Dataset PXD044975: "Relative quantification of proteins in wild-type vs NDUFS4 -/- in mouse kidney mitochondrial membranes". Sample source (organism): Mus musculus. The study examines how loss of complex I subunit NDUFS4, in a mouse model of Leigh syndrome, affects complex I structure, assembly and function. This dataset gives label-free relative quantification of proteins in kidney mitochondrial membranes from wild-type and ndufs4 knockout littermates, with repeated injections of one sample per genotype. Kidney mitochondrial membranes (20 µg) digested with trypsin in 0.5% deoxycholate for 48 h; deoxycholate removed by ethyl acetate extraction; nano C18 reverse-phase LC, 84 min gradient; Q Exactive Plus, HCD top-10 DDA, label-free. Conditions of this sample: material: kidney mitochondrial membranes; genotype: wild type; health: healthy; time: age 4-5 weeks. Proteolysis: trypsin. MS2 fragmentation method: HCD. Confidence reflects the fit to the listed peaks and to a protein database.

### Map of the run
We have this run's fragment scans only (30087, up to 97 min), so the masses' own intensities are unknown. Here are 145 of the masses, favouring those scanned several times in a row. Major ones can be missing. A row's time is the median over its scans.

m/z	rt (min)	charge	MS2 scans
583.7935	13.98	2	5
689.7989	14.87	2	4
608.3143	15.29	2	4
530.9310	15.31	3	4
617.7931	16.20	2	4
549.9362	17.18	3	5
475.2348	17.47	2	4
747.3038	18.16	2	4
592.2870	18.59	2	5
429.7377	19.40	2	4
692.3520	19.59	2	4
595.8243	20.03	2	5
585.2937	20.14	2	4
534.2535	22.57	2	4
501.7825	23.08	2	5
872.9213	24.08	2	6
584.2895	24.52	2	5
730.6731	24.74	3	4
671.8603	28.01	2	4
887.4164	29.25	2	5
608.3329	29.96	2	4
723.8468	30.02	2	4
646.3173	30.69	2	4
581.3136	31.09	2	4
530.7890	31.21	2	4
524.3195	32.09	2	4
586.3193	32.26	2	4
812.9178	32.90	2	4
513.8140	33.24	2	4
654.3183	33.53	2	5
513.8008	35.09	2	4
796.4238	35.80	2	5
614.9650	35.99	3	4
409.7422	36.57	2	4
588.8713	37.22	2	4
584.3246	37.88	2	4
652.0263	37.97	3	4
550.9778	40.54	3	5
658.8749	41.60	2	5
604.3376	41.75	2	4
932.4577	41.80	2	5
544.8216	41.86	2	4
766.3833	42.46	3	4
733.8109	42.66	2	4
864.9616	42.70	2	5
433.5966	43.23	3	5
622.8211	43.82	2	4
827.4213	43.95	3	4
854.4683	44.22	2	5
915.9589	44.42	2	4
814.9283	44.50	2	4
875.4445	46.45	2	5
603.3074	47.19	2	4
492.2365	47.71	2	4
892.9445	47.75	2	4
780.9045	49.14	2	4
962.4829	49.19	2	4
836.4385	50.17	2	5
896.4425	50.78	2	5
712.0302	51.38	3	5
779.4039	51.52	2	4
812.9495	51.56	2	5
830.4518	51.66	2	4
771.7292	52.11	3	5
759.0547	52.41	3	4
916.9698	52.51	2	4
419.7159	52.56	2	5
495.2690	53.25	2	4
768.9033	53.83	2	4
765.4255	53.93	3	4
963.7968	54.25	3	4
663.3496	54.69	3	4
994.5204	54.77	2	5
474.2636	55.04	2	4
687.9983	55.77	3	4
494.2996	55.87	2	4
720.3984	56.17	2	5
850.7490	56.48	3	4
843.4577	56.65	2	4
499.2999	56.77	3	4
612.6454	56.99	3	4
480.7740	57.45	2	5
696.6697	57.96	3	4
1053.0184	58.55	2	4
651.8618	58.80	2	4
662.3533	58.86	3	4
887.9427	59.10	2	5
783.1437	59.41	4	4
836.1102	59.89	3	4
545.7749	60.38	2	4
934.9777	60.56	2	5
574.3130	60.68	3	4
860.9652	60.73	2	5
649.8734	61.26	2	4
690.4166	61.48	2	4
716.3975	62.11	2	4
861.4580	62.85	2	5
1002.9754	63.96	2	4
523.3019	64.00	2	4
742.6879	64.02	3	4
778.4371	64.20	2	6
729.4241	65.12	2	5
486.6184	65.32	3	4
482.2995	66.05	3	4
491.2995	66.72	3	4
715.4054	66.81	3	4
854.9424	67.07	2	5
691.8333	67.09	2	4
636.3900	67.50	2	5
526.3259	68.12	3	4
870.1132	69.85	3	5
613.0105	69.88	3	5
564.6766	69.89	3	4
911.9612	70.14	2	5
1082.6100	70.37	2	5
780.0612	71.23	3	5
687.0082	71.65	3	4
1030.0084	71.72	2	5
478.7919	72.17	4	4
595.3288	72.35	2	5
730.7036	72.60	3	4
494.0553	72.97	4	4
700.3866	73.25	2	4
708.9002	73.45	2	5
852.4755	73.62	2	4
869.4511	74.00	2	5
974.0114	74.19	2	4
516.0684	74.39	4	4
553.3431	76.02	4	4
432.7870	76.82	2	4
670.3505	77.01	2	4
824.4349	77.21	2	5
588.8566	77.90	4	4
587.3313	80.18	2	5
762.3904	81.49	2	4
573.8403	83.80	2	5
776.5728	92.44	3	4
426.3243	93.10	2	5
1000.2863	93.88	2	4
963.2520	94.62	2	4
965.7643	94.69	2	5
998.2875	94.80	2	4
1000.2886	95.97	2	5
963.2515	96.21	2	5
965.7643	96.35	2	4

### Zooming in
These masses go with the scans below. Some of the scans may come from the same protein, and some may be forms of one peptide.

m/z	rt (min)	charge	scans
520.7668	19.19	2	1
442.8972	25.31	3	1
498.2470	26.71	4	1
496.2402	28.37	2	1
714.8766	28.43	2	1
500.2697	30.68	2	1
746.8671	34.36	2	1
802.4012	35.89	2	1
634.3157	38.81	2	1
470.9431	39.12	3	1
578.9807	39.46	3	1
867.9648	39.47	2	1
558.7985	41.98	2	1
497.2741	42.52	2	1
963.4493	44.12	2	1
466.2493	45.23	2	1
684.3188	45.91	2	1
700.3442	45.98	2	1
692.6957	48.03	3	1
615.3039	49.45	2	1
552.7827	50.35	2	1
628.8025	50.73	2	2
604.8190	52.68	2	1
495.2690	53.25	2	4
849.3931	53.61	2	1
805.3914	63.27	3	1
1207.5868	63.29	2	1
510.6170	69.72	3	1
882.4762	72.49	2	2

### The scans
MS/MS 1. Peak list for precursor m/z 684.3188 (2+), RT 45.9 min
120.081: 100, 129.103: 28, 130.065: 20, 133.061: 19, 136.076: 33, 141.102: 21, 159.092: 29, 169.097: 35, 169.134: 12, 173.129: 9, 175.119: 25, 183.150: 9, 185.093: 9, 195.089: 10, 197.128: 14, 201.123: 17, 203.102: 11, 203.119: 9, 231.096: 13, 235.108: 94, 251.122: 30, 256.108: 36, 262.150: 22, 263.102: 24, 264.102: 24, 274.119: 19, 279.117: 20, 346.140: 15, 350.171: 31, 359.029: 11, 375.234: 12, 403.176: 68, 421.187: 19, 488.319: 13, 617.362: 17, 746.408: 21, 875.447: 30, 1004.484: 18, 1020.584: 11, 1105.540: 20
Fragment annotation: 175.12 [y1 +R], 262.15 [y2 +S], 375.23 [y3 +L], 488.32 [y4 +L], 617.36 [y5 +E], 746.41 [y6 +E], 875.45 [y7 +E], 1004.48 [y8 +E], 1105.54 [y9 +T], 263.10 [b2 +DF], 346.14 [b3-H2O], 235.11 [a2], 173.13 [internal-LS-CO], 201.12 [internal-LS], 203.10 [internal-TE-CO], 231.10 [internal-TE], 120.08 [Imm-F]
Peptide call: DFTEEEELLSR
Certainty: 99%
Runners-up: nothing close

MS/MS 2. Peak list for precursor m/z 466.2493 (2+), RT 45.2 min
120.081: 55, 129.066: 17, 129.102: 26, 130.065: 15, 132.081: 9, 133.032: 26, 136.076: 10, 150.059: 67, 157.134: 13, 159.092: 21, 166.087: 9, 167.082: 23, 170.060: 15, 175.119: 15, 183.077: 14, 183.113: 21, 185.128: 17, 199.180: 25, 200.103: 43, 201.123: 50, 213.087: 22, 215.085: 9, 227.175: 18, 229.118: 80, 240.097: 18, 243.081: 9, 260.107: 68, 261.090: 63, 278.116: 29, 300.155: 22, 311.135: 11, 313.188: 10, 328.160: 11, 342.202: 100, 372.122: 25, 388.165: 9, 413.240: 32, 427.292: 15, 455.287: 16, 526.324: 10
Fragment annotation: 150.06 [y1 +M], 278.12 [y2 +Q], 229.12 [b2 +LD], 342.20 [b3 +L], 455.29 [b4 +I], 526.32 [b5 +A], 260.11 [y2-H2O], 261.09 [y2-NH3], 388.17 [y3-H2O], 201.12 [a2], 427.29 [a4], 313.19 [internal-IAQ], 328.16 [internal-AQQ], 413.24 [internal-DLIA]
Peptide call: LDLIAQQM
Certainty: 99%
Runners-up: nothing close

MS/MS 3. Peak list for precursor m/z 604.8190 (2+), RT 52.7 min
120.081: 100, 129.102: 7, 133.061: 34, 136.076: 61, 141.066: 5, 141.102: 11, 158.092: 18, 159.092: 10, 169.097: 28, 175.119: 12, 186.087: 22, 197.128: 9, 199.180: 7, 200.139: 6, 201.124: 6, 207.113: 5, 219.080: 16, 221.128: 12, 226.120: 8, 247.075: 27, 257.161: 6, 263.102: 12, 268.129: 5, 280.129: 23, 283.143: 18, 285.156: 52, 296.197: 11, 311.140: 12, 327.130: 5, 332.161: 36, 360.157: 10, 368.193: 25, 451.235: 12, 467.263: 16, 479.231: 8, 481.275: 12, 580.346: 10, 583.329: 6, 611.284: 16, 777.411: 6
Fragment annotation: 133.06 [y1 +N], 280.13 [y2 +F], 611.28 [y5 +PAY], 186.09 [b2 +NA], 285.16 [b3 +V], 263.10 [y2-NH3], 268.13 [b3-NH3], 481.28 [b5-H2O], 580.35 [b6-H2O], 158.09 [a2], 257.16 [a3], 141.10 [internal-PA-CO], 169.10 [internal-PA], 197.13 [internal-VP], 201.12 [internal-TV], 283.14 [internal-YF-CO], 311.14 [internal-YF], 332.16 [internal-PAY], 479.23 [internal-PAYF], 120.08 [Imm-F], 136.08 [Imm-Y]
Peptide call: NAVITVPAYFN
Certainty: 99%
Runners-up: nothing close

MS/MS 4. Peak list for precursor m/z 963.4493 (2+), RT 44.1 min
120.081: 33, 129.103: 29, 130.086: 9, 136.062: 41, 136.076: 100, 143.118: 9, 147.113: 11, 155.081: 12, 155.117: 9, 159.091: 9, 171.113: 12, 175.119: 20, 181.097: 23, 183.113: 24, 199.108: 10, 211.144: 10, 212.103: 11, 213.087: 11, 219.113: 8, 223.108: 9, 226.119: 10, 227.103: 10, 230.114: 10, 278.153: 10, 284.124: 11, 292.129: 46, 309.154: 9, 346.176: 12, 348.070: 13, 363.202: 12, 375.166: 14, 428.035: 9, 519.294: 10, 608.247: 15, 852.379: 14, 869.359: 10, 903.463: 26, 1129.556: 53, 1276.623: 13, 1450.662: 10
Fragment annotation: 147.11 [y1 +K], 278.15 [y2 +M], 519.29 [y4 +QL], 903.46 [y8], 1129.56 [y10 +PE], 1276.62 [y11 +F], 292.13 [b3 +GAY], 129.10 [y1-H2O], 130.09 [y1-NH3], 155.08 [internal-GP], 171.11 [internal-PT-CO], 181.10 [internal-PT-H2O], 199.11 [internal-PT], 212.10 [internal-QT-H2O], 227.10 [internal-PE], 230.11 [internal-QT], 284.12 [internal-PEG], 120.08 [Imm-F], 136.08 [Imm-Y]
Peptide call: GAYQTEFPEGPTEQLMK
Certainty: 90%
Runners-up: nothing close

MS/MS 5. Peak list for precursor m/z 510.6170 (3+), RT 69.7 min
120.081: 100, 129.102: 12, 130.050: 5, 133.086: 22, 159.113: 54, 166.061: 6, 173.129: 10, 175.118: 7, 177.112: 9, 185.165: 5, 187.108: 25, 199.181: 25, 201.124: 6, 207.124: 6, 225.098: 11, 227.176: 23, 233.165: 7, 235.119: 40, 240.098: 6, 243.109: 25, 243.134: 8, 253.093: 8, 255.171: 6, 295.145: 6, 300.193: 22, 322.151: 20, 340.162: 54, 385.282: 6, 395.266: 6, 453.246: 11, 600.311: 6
Fragment annotation: 243.11 [y2 +HS], 340.16 [y3 +P], 453.25 [y4 +L], 600.31 [y5 +F], 187.11 [b2 +SV], 300.19 [b3 +L], 225.10 [y2-H2O], 322.15 [y3-H2O], 395.27 [b4-H2O], 159.11 [a2], 199.18 [internal-LL-CO], 207.12 [internal-PH-CO], 227.18 [internal-LL], 235.12 [internal-PH], 243.13 [internal-LE], 295.15 [internal-FF], 120.08 [Imm-F]
Peptide call: SVLLLEQFFLPHS
Certainty: 99%
Runners-up: nothing close

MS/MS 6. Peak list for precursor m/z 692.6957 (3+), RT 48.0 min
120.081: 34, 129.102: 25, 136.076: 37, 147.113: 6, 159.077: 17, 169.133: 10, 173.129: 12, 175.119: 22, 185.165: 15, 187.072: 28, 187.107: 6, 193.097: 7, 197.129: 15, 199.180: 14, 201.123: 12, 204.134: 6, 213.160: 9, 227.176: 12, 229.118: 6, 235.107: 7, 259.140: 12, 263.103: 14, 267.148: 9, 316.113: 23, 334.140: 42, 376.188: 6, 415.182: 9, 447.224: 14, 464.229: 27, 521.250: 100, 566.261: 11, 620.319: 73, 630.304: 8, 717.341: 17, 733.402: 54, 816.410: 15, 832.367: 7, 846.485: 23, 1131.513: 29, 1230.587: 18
Fragment annotation: 175.12 [y1 +R], 464.23 [y4 +GMT], 521.25 [y5 +G], 620.32 [y6 +V], 733.40 [y7 +L], 846.49 [y8 +I], 187.07 [b2 +DA], 316.11 [b3 +E], 415.18 [b4 +V], 630.30 [b6 +SK], 717.34 [b7 +S], 832.37 [b8 +D], 1131.51 [b11 +IGE], 566.26 [b11 2+], 1230.59 [b12 +V], 259.14 [y2-NH3], 159.08 [a2], 185.17 [internal-VI-CO], 187.11 [internal-VS], 199.18 [internal-IL-CO], 201.12 [internal-EV-CO], 213.16 [internal-VI], 227.18 [internal-IL], 229.12 [internal-EV]
Peptide call: DAEVSKSDIGEVILVGGMTR
Certainty: 99%
Runners-up: nothing close

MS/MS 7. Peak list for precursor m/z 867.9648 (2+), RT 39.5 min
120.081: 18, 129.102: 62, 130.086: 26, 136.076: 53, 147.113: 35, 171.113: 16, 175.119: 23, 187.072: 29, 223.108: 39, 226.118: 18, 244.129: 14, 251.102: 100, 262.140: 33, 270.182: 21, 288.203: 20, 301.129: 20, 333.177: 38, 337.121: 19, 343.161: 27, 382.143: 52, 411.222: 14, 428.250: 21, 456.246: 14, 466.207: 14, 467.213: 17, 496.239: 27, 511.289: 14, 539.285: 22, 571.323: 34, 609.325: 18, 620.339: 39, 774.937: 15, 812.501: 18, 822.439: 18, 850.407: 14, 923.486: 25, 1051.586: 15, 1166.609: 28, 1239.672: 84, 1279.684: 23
Fragment annotation: 147.11 [y1 +K], 262.14 [y2 +D], 333.18 [y3 +A], 496.24 [y4 +Y], 609.33 [y5 +L], 822.44 [y8 +GGV], 923.49 [y9 +T], 1051.59 [y10 +K], 1166.61 [y11 +D], 1279.68 [y12 +L], 774.94 [y15 2+ +VGL], 187.07 [b2 +GE], 343.16 [b4 +VG], 456.25 [b5 +L], 129.10 [y1-H2O], 130.09 [y1-NH3], 244.13 [y2-H2O], 428.25 [a5], 171.11 [internal-GL], 270.18 [internal-VGL], 136.08 [Imm-Y]
Peptide call: GEVGLLDKTGGVLYADK
Certainty: 99%
Runners-up: nothing close

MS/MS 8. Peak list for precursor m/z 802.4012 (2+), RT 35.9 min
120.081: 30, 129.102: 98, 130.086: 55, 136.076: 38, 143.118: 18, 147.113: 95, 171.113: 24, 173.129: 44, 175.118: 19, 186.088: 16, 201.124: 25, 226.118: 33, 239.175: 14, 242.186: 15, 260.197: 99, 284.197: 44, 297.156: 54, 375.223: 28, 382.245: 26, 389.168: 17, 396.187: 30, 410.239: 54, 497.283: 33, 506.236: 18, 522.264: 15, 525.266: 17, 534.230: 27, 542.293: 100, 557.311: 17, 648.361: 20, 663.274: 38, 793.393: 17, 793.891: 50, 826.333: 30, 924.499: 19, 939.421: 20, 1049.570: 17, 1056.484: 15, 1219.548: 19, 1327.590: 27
Fragment annotation: 147.11 [y1 +K], 260.20 [y2 +L], 375.22 [y3 +D], 648.36 [y6 +SSV], 924.50 [y8 +YL], 186.09 [b2 +QG], 129.10 [y1-H2O], 130.09 [y1-NH3], 242.19 [y2-H2O], 396.19 [b4-H2O], 534.23 [b5-NH3], 663.27 [b6-NH3], 826.33 [b7-NH3], 939.42 [b8-NH3], 1327.59 [b12-NH3], 793.39 [precursor-H2O 2+], 793.89 [precursor-NH3 2+], 143.12 [internal-GI-CO], 171.11 [internal-GI], 173.13 [internal-LS-CO], 201.12 [internal-LS], 389.17 [internal-SSVD], 136.08 [Imm-Y]
Peptide call: QGIDHEYLSSVDLK
Certainty: 90%
Runners-up: nothing close

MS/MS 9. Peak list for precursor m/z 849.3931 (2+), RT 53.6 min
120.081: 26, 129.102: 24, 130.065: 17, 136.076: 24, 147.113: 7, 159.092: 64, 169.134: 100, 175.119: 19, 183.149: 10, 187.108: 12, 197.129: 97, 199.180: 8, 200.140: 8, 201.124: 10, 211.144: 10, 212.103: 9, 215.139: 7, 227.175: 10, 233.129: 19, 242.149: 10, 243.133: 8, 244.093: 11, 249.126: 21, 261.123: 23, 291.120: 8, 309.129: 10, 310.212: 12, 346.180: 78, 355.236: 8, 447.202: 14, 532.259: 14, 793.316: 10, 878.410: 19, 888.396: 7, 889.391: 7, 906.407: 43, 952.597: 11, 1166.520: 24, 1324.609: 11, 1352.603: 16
Fragment annotation: 249.13 [y2 +VM], 346.18 [y3 +P], 532.26 [y4 +W], 309.13 [b3 +HGN], 793.32 [b8], 906.41 [b9 +L], 1166.52 [b11 +PY], 1352.60 [b12 +W], 291.12 [b3-H2O], 888.40 [b9-H2O], 878.41 [a9], 1324.61 [a12], 447.20 [internal-PYW], 136.08 [Imm-Y], 159.09 [Imm-W], 889.39 [b9-H2O isotope]
Peptide call: HGNPNSEGLPYWPVM
Certainty: 90%
Runners-up: nothing close

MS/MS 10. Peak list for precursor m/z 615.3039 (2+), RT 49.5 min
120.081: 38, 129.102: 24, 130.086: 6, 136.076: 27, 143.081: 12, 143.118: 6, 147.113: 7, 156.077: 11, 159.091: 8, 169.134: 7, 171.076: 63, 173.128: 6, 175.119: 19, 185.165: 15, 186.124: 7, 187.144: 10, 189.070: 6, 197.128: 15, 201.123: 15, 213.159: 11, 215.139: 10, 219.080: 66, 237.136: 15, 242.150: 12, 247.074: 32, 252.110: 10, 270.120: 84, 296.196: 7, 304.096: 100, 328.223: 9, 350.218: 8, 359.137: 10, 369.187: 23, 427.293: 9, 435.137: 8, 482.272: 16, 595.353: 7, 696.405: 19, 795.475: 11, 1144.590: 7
Fragment annotation: 270.12 [y2 +HN], 369.19 [y3 +V], 482.27 [y4 +L], 595.35 [y5 +I], 696.41 [y6 +T], 795.48 [y7 +V], 247.07 [b2 +DM], 304.10 [b3 +G], 435.14 [b4 +M], 252.11 [y2-H2O], 219.08 [a2], 173.13 [internal-VT-CO], 185.17 [internal-LV-CO], 187.14 [internal-TI-CO], 189.07 [internal-MG], 197.13 [internal-TI-H2O], 201.12 [internal-VT], 213.16 [internal-LV], 215.14 [internal-TI], 237.14 [internal-VH], 328.22 [internal-TIL], 350.22 [internal-LVH], 427.29 [internal-VTIL]
Peptide call: DMGMVTILVHN
Certainty: 99%
Runners-up: nothing close

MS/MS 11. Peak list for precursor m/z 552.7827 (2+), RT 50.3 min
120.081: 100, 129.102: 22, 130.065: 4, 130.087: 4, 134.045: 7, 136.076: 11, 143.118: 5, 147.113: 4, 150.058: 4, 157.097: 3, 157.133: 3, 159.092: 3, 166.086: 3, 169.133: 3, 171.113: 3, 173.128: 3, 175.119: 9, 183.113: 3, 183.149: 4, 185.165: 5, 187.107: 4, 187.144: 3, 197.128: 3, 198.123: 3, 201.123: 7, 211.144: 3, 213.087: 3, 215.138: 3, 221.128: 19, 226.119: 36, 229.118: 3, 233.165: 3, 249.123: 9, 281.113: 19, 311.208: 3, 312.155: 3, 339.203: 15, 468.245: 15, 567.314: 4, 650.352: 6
Fragment annotation: none made
Peptide call: unknown

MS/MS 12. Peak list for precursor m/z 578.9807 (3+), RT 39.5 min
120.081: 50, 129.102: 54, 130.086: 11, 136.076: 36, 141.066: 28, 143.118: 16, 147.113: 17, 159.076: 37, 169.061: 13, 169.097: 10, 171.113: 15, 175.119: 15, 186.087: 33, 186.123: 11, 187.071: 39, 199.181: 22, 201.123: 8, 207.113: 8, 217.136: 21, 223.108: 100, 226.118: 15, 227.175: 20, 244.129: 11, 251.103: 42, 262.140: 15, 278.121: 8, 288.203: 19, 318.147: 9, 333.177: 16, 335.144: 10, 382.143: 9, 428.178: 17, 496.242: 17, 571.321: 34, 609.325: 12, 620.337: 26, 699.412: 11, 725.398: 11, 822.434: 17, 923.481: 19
The same neutral mass as scan 7, in a different charge state and at about the same time. The peaks in common include that scan's b2, y1, y2, y3, y4, y5, y8 and y9.
Fragment annotation: 147.11 [y1 +K], 262.14 [y2 +D], 333.18 [y3 +A], 496.24 [y4 +Y], 609.33 [y5 +L], 822.43 [y8 +GGV], 923.48 [y9 +T], 725.40 [y14 2+], 187.07 [b2 +GE], 129.10 [y1-H2O], 130.09 [y1-NH3], 244.13 [y2-H2O], 169.06 [b2-H2O], 159.08 [a2], 136.08 [Imm-Y]
Peptide call: GEVGLLDKTGGVLYADK
Certainty: 99%
Runners-up: nothing close

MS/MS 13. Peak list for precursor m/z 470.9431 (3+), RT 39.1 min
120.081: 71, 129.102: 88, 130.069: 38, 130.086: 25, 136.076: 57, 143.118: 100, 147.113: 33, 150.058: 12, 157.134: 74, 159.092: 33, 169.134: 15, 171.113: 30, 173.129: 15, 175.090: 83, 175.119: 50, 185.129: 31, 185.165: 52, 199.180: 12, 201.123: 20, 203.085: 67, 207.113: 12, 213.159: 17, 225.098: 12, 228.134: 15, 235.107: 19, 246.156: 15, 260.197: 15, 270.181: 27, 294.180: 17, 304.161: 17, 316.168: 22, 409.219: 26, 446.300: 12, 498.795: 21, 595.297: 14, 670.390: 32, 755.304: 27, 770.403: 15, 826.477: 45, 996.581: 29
Fragment annotation: 147.11 [y1 +K], 260.20 [y2 +L], 446.30 [y4 +SV], 670.39 [y6 +SH], 826.48 [y8 +GV], 996.58 [y10 +GL], 498.80 [y10 2+], 203.09 [b2 +MA], 316.17 [b3 +L], 129.10 [y1-H2O], 130.09 [y1-NH3], 175.09 [a2], 228.13 [internal-GLG], 270.18 [internal-LVG]
Peptide call: MALVGLGVSHSVLK
Certainty: 99%
Runners-up: nothing close

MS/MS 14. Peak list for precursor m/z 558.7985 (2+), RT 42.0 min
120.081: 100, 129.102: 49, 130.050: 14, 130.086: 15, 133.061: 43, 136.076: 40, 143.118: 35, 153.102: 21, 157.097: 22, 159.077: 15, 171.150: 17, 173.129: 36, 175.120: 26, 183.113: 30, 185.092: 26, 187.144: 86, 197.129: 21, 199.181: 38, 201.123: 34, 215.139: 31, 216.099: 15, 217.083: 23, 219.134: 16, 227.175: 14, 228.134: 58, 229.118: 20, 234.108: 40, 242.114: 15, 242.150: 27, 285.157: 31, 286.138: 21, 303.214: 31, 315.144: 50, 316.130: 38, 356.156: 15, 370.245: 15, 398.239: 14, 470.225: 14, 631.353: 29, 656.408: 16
Fragment annotation: 133.06 [y1 +N], 234.11 [y2 +T], 228.13 [b3 +GAV], 216.10 [y2-H2O], 217.08 [y2-NH3]
Peptide call: GAVVGIDLGTTN
Certainty: 70%
Runners-up: another sequence or form, probability 30%

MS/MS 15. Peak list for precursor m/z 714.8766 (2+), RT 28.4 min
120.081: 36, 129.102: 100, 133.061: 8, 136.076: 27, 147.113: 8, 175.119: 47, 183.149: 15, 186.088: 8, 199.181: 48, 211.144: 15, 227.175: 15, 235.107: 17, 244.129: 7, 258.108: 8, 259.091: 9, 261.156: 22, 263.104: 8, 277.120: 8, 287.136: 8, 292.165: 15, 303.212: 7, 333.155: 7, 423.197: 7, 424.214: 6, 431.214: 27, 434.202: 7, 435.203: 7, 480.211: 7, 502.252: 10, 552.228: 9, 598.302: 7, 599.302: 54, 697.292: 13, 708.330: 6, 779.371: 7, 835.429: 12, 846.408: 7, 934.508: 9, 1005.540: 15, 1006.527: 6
Fragment annotation: 133.06 [y1 +N], 261.16 [y2 +K], 424.21 [y3 +Y], 846.41 [y7], 227.18 [b2 +II], 835.43 [b7], 934.51 [b8 +V], 1005.54 [b9 +A], 244.13 [y2-NH3], 199.18 [a2], 423.20 [internal-HDVA], 136.08 [Imm-Y]
Peptide call: IIENLHDVAYKN
Certainty: 99%
Runners-up: nothing close

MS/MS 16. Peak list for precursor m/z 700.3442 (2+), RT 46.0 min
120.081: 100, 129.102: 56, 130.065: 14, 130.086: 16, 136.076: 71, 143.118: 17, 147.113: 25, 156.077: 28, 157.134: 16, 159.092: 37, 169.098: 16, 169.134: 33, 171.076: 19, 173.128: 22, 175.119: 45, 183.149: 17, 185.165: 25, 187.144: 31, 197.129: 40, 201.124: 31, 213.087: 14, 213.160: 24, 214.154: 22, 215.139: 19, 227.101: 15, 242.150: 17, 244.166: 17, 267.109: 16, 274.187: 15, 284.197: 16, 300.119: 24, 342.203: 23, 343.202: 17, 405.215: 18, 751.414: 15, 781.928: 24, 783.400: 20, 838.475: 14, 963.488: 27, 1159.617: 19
Fragment annotation: 156.08 [y1 +H], 783.40 [y7], 267.11 [y2-NH3], 171.08 [b2-H2O], 300.12 [b3-H2O], 159.09 [Imm-W]
Peptide call: TSEWIGTLVEQH
Certainty: 40%
Runners-up: TSEWIGTIVEQH, probability 15%; another sequence or form, probability 45%
Mass alone cannot separate the I and L versions.

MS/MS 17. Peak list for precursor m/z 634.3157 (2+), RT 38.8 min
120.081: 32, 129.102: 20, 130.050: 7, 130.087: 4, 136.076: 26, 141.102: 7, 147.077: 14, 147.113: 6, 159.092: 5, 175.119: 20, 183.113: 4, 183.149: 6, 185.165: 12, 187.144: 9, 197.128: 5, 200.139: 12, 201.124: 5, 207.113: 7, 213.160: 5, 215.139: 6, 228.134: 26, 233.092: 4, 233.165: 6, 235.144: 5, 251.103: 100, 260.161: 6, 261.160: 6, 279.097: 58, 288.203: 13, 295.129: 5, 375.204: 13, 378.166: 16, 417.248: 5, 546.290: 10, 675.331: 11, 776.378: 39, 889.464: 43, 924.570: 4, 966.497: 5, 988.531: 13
Fragment annotation: 175.12 [y1 +R], 288.20 [y2 +I], 889.46 [y7], 988.53 [y8 +V], 279.10 [b2 +DY], 378.17 [b3 +V], 251.10 [a2], 136.08 [Imm-Y]
Peptide call: DYVEETELIR at M+1
Certainty: 60%
Runners-up: another sequence or form, probability 40%

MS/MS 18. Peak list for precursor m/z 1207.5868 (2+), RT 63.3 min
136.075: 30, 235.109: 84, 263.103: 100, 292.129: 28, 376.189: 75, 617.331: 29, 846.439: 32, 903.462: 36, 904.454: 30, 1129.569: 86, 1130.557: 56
Fragment annotation: 846.44 [y7], 903.46 [y8 +G], 1129.57 [y10 +PE], 263.10 [b2 +DF], 376.19 [b3 +L], 617.33 [b6 +LGA], 235.11 [a2], 292.13 [internal-YQ], 136.08 [Imm-Y]
Peptide call: DFLLGAYQTEFPEGPTEQLMK
Certainty: 90%
Runners-up: nothing close

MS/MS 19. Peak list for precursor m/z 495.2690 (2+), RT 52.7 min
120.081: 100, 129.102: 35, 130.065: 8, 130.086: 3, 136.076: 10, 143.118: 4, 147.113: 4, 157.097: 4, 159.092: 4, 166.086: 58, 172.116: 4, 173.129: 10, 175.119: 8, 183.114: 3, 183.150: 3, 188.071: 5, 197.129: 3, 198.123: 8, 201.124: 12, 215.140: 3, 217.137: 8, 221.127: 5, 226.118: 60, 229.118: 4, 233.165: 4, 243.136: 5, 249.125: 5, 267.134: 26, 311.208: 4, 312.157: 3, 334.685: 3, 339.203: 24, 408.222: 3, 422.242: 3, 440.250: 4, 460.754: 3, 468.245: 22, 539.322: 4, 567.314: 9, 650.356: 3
Fragment annotation: none made
Peptide call: unassigned

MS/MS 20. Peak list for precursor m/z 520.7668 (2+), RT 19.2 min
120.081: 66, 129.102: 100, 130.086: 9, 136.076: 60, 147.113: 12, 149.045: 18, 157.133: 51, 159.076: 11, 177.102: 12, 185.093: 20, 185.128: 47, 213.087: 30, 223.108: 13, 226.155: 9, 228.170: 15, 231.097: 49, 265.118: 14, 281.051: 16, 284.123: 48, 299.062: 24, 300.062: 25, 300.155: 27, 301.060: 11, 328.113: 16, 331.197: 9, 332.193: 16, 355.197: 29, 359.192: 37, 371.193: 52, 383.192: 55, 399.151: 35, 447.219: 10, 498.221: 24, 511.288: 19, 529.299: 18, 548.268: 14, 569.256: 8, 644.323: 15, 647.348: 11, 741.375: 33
Fragment annotation: 231.10 [y2 +PD], 359.19 [y3 +K], 529.30 [y5 +AV], 644.32 [y6 +D], 741.38 [y7 +P], 371.19 [y7 2+], 185.13 [b2 +IA], 300.16 [b3 +D], 213.09 [y2-H2O], 511.29 [y5-H2O], 157.13 [a2], 284.12 [internal-ADP], 328.11 [internal-DPD], 383.19 [internal-PDAV], 399.15 [internal-ADPD]
Peptide call: IADPDAVKPD
Certainty: 99%
Runners-up: nothing close

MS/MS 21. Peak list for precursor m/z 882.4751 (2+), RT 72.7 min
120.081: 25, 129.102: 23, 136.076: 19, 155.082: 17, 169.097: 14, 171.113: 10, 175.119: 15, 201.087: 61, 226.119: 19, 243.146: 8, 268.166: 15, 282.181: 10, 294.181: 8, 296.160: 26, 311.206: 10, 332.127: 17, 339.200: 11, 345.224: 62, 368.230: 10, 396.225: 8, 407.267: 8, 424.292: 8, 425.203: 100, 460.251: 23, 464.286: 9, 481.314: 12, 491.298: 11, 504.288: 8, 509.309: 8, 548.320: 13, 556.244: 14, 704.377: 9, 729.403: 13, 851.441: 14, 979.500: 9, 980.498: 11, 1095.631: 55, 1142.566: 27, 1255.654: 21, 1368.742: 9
Fragment annotation: 175.12 [y1 +R], 345.22 [y3 +GI], 460.25 [y4 +N[Deamidated]], 704.38 [y6 +LM], 851.44 [y7 +F], 979.50 [y8 +Q], 1142.57 [y9 +Y], 1255.65 [y10 +L], 1368.74 [y11 +L], 171.11 [b2 +GL], 396.23 [b5 +GPA], 509.31 [b6 +L], 491.30 [b6-H2O], 368.23 [a5], 481.31 [a6], 226.12 [internal-GPA], 268.17 [internal-LGP], 282.18 [internal-PAL], 339.20 [internal-LGPA], 120.08 [Imm-F], 136.08 [Imm-Y], 980.50 [y8 isotope]
Peptide call: GLGPALLYQFLMN[Deamidated]GIR
Certainty: 99%
Runners-up: nothing close

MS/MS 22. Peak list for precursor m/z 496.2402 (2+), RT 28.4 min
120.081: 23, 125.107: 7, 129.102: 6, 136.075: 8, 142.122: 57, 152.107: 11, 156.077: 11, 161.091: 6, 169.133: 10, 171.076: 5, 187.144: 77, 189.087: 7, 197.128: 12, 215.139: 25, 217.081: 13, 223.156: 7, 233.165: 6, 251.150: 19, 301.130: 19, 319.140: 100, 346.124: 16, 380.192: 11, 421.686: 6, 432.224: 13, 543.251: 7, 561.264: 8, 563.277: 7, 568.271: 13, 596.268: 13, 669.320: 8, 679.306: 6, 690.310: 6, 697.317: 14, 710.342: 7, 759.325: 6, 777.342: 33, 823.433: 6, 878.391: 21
Fragment annotation: 319.14 [y2 +HY], 432.22 [y3 +L], 561.26 [y4 +E], 690.31 [y5 +E], 777.34 [y6 +S], 878.39 [y7 +T], 215.14 [b2 +IT], 301.13 [y2-H2O], 543.25 [y4-H2O], 759.33 [y6-H2O], 197.13 [b2-H2O], 187.14 [a2], 161.09 [internal-TS-CO], 171.08 [internal-TS-H2O], 189.09 [internal-TS], 217.08 [internal-SE], 223.16 [internal-LH-CO], 251.15 [internal-LH], 346.12 [internal-SEE], 380.19 [internal-ELH], 136.08 [Imm-Y]
Peptide call: ITSEELHY
Certainty: 99%
Runners-up: nothing close

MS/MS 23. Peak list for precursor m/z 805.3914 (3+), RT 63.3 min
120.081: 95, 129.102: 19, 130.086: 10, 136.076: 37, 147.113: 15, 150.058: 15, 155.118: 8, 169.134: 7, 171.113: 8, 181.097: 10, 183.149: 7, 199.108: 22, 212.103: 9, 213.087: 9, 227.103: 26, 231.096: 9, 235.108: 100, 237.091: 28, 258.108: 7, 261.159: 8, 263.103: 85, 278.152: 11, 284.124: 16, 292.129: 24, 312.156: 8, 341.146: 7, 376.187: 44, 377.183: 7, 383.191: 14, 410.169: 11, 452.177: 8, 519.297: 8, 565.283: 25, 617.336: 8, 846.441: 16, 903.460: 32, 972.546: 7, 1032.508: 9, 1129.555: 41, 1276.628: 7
Same neutral mass as scan 18, in a different charge state and at about the same time. Recurring here: that scan's b2, b3, b6, y7, y8 and y10.
Fragment annotation: 147.11 [y1 +K], 278.15 [y2 +M], 519.30 [y4 +QL], 846.44 [y7 +PTE], 903.46 [y8 +G], 1032.51 [y9 +E], 1129.56 [y10 +P], 565.28 [y10 2+], 1276.63 [y11 +F], 263.10 [b2 +DF], 376.19 [b3 +L], 617.34 [b6 +LGA], 129.10 [y1-H2O], 130.09 [y1-NH3], 235.11 [a2], 171.11 [internal-LG], 181.10 [internal-PT-H2O], 199.11 [internal-PT], 213.09 [internal-TE-H2O], 227.10 [internal-PE], 231.10 [internal-TE], 258.11 [internal-EQ], 261.16 [internal-FL], 284.12 [internal-PEG], 292.13 [internal-YQ], 120.08 [Imm-F], 136.08 [Imm-Y]
Peptide call: DFLLGAYQTEFPEGPTEQLMK
Certainty: 99%
Runners-up: nothing close

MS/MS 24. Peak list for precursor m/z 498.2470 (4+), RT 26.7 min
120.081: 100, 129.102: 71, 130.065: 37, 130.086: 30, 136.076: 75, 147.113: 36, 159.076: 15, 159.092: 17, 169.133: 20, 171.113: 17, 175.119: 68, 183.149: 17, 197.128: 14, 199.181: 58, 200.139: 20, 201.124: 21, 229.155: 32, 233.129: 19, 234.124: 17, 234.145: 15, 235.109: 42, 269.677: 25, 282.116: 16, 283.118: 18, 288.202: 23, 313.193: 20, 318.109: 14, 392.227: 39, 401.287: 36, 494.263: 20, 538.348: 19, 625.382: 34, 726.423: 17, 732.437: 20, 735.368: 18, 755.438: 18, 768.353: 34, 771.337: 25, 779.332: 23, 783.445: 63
Fragment annotation: 175.12 [y1 +R], 288.20 [y2 +L], 401.29 [y3 +L], 538.35 [y4 +H], 269.68 [y4 2+], 625.38 [y5 +S], 313.19 [y5 2+], 726.42 [y6 +T], 783.45 [y7 +G], 392.23 [y7 2+], 779.33 [b7], 136.08 [Imm-Y]
Peptide call: AGSRYEDSNNLGTSHLLR
Certainty: 90%
Runners-up: nothing close

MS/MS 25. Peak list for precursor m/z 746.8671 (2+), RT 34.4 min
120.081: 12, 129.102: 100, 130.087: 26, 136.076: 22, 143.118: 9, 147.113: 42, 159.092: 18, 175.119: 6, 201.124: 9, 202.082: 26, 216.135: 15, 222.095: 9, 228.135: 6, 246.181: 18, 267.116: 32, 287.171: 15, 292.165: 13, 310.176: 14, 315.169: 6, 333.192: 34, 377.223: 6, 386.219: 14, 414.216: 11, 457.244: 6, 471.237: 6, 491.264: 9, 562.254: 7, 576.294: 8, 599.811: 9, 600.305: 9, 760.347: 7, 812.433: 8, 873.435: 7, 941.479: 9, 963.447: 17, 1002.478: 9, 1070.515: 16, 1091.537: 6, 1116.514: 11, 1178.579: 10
Fragment annotation: 147.11 [y1 +K], 246.18 [y2 +V], 377.22 [y3 +M], 491.26 [y4 +N], 963.45 [y8], 1091.54 [y9 +K], 1178.58 [y10 +S], 202.08 [b3 +SGG], 315.17 [b4 +L], 760.35 [b8], 873.44 [b9 +I], 1002.48 [b10 +E], 1116.51 [b11 +N], 129.10 [y1-H2O], 130.09 [y1-NH3], 287.17 [a4], 228.14 [internal-GGL]
Peptide call: SGGLSKDDIENMVK
Certainty: 99%
Runners-up: nothing close

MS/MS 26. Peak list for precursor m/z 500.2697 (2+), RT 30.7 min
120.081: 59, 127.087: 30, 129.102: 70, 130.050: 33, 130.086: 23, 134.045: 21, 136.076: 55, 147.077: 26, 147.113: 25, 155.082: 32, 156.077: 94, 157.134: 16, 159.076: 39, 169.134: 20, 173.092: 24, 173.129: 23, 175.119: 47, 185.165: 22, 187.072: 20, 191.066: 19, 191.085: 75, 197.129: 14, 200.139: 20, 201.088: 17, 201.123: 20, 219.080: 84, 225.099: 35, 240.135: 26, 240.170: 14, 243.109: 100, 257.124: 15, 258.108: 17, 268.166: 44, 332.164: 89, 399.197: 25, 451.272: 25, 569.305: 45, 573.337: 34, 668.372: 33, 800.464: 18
Fragment annotation: 156.08 [y1 +H], 243.11 [y2 +S], 399.20 [y4 +GV], 569.31 [y6 +GL], 668.37 [y7 +V], 219.08 [b2 +M[Oxidation]A], 332.16 [b3 +L], 225.10 [y2-H2O], 155.08 [b2-CH4SO], 268.17 [b3-CH4SO], 191.09 [a2]
Peptide call: M[Oxidation]ALVGLGVSH
Certainty: 99%
Runners-up: nothing close

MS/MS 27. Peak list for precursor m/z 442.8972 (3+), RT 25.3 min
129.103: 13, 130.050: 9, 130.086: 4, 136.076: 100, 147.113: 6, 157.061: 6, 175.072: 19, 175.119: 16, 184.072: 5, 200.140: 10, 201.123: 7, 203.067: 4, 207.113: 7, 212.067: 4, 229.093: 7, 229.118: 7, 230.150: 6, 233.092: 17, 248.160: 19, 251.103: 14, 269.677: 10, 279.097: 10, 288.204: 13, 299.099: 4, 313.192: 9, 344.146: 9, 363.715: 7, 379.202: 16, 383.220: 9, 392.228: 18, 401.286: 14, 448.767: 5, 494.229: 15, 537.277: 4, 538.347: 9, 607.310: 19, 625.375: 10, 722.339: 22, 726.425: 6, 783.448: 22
Relative to scan 24, the neutral mass is about 663.29 Da lighter. Shared peaks include scan 24's y3, y4, y4 2+, y5, y5 2+, y6, y7 and y7 2+.
Fragment annotation: 175.12 [y1 +R], 288.20 [y2 +L], 401.29 [y3 +L], 538.35 [y4 +H], 269.68 [y4 2+], 625.38 [y5 +S], 313.19 [y5 2+], 726.43 [y6 +T], 363.72 [y6 2+], 783.45 [y7 +G], 392.23 [y7 2+], 448.77 [y8 2+ +L], 203.07 [b2 +DS], 383.22 [y7-H2O 2+], 299.10 [b3-H2O], 175.07 [a2]
Peptide call: DSNNLGTSHLLR
Certainty: 99%
Runners-up: nothing close

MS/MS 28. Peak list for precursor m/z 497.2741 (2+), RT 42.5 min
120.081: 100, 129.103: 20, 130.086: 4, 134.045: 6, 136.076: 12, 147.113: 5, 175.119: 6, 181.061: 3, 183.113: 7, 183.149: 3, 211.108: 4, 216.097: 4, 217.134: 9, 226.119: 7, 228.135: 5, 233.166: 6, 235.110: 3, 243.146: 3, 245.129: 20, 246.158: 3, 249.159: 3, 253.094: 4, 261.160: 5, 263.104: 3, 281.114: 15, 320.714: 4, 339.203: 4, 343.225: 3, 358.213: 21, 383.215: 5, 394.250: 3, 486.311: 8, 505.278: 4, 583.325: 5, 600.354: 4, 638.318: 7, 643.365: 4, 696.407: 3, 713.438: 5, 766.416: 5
Fragment annotation: 134.05 [y1 +D], 281.11 [y2 +F], 638.32 [y5 +PFL], 766.42 [y6 +K], 228.14 [b2 +LN], 600.35 [b5 +KPF], 713.44 [b6 +L], 263.10 [y2-H2O], 211.11 [b2-NH3], 339.20 [b3-NH3], 583.33 [b5-NH3], 696.41 [b6-NH3], 217.13 [internal-PF-CO], 233.17 [internal-FL-CO], 243.15 [internal-NK], 245.13 [internal-PF], 261.16 [internal-FL], 358.21 [internal-PFL], 486.31 [internal-KPFL], 120.08 [Imm-F]
Peptide call: LNKPFLFD
Certainty: 98%
Runners-up: nothing close

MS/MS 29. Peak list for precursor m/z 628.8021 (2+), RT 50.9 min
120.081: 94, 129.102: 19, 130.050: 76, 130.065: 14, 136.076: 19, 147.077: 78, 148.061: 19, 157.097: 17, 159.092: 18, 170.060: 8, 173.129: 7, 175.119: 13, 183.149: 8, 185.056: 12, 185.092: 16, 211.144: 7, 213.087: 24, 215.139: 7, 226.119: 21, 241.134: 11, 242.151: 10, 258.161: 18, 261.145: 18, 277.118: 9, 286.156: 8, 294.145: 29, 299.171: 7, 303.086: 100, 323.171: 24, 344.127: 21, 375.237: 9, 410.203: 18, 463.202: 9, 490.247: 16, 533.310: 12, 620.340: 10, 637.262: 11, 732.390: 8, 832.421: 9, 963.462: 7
Fragment annotation: 147.08 [y1 +Q], 294.15 [y2 +F], 832.42 [b7], 963.46 [b8 +M], 130.05 [y1-NH3], 277.12 [y2-NH3], 215.14 [a2], 120.08 [Imm-F]
Peptide call: ELQNFLSMFQ
Certainty: 50%
Runners-up: another sequence or form, probability 50%

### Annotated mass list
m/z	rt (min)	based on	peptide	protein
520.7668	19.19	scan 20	IADPDAVKPD	Canx
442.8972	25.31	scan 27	DSNNLGTSHLLR	Uqcrc2
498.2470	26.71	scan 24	AGSRYEDSNNLGTSHLLR	Uqcrc2
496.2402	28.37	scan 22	ITSEELHY	Uqcrc2
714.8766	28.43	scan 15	IIENLHDVAYKN	Uqcrc2
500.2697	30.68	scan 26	M[Oxidation]ALVGLGVSH	Uqcrc2
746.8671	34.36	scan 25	SGGLSKDDIENMVK	Hspa9
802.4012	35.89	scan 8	QGIDHEYLSSVDLK	Pipox
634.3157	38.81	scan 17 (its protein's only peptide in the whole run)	DYVEETELIR at M+1 (uncertain)	Tekt4, if the peptide is right (rests on one peptide)
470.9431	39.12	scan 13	MALVGLGVSHSVLK	Uqcrc2
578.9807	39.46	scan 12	GEVGLLDKTGGVLYADK	Pipox
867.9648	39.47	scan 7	GEVGLLDKTGGVLYADK	Pipox
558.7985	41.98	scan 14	GAVVGIDLGTTN (uncertain)	Hspa9, if the peptide is right
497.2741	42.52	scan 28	LNKPFLFD	Canx
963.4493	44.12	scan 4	GAYQTEFPEGPTEQLMK	Ephx2
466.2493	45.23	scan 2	LDLIAQQM	Atp6v1e1
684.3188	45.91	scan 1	DFTEEEELLSR	Ces2c
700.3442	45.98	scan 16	TSEWIGTLVEQH (only a guess)	Hsd3b2 (or a close relative), if the peptide is right
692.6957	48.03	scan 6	DAEVSKSDIGEVILVGGMTR	Hspa9
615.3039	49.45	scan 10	DMGMVTILVHN	Ephx2
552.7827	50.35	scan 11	unlabelled	-
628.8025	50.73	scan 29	ELQNFLSMFQ (only a guess)	Washc5, if the peptide is right
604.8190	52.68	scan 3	NAVITVPAYFN	Hspa9 (or a close relative)
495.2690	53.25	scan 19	unlabelled	-
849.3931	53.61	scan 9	HGNPNSEGLPYWPVM	Ces2c (or a close relative)
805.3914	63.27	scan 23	DFLLGAYQTEFPEGPTEQLMK	Ephx2
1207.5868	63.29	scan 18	DFLLGAYQTEFPEGPTEQLMK	Ephx2
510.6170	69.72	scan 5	SVLLLEQFFLPHS	Pipox
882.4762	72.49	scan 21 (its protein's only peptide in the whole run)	GLGPALLYQFLMN[Deamidated]GIR	Slc25a35 (rests on one peptide)

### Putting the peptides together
- Scans 1 and 9: 2 peptides of Acylcarnitine hydrolase (Ces2c, Q91WG0). These scans cover residues 477-487 and 499-513 of its 561 residues. 1 of the peptides could also come from a close relative.
- Scans 3, 6 and 25: 3 peptides of Stress-70 protein, mitochondrial (Hspa9, P38647). These scans cover residues 188-198, 372-391 and 550-563 of its 679 residues. 1 of the peptides could also come from a close relative. Scan 14 may belong here too.
- Scans 4, 10, 18 and 23: 3 peptides of Bifunctional epoxide hydrolase 2 (Ephx2, P34914). These scans cover residues 35-55 and 195-205 of its 554 residues.
- Scans 5, 7, 8 and 12: 3 peptides of Peroxisomal sarcosine oxidase (Pipox, Q9D826). These scans cover residues 32-44, 113-126 and 137-153 of its 390 residues.
- Scans 13, 15, 22, 24, 26 and 27: 6 peptides of Cytochrome b-c1 complex subunit 2, mitochondrial (Uqcrc2, Q9DB77). These scans cover residues 67-84, 173-184, 200-207 and 218-231 of its 453 residues.
- Scans 20 and 28: 2 peptides of Calnexin (Canx, P35564). These scans cover residues 136-143 and 294-303 of its 591 residues.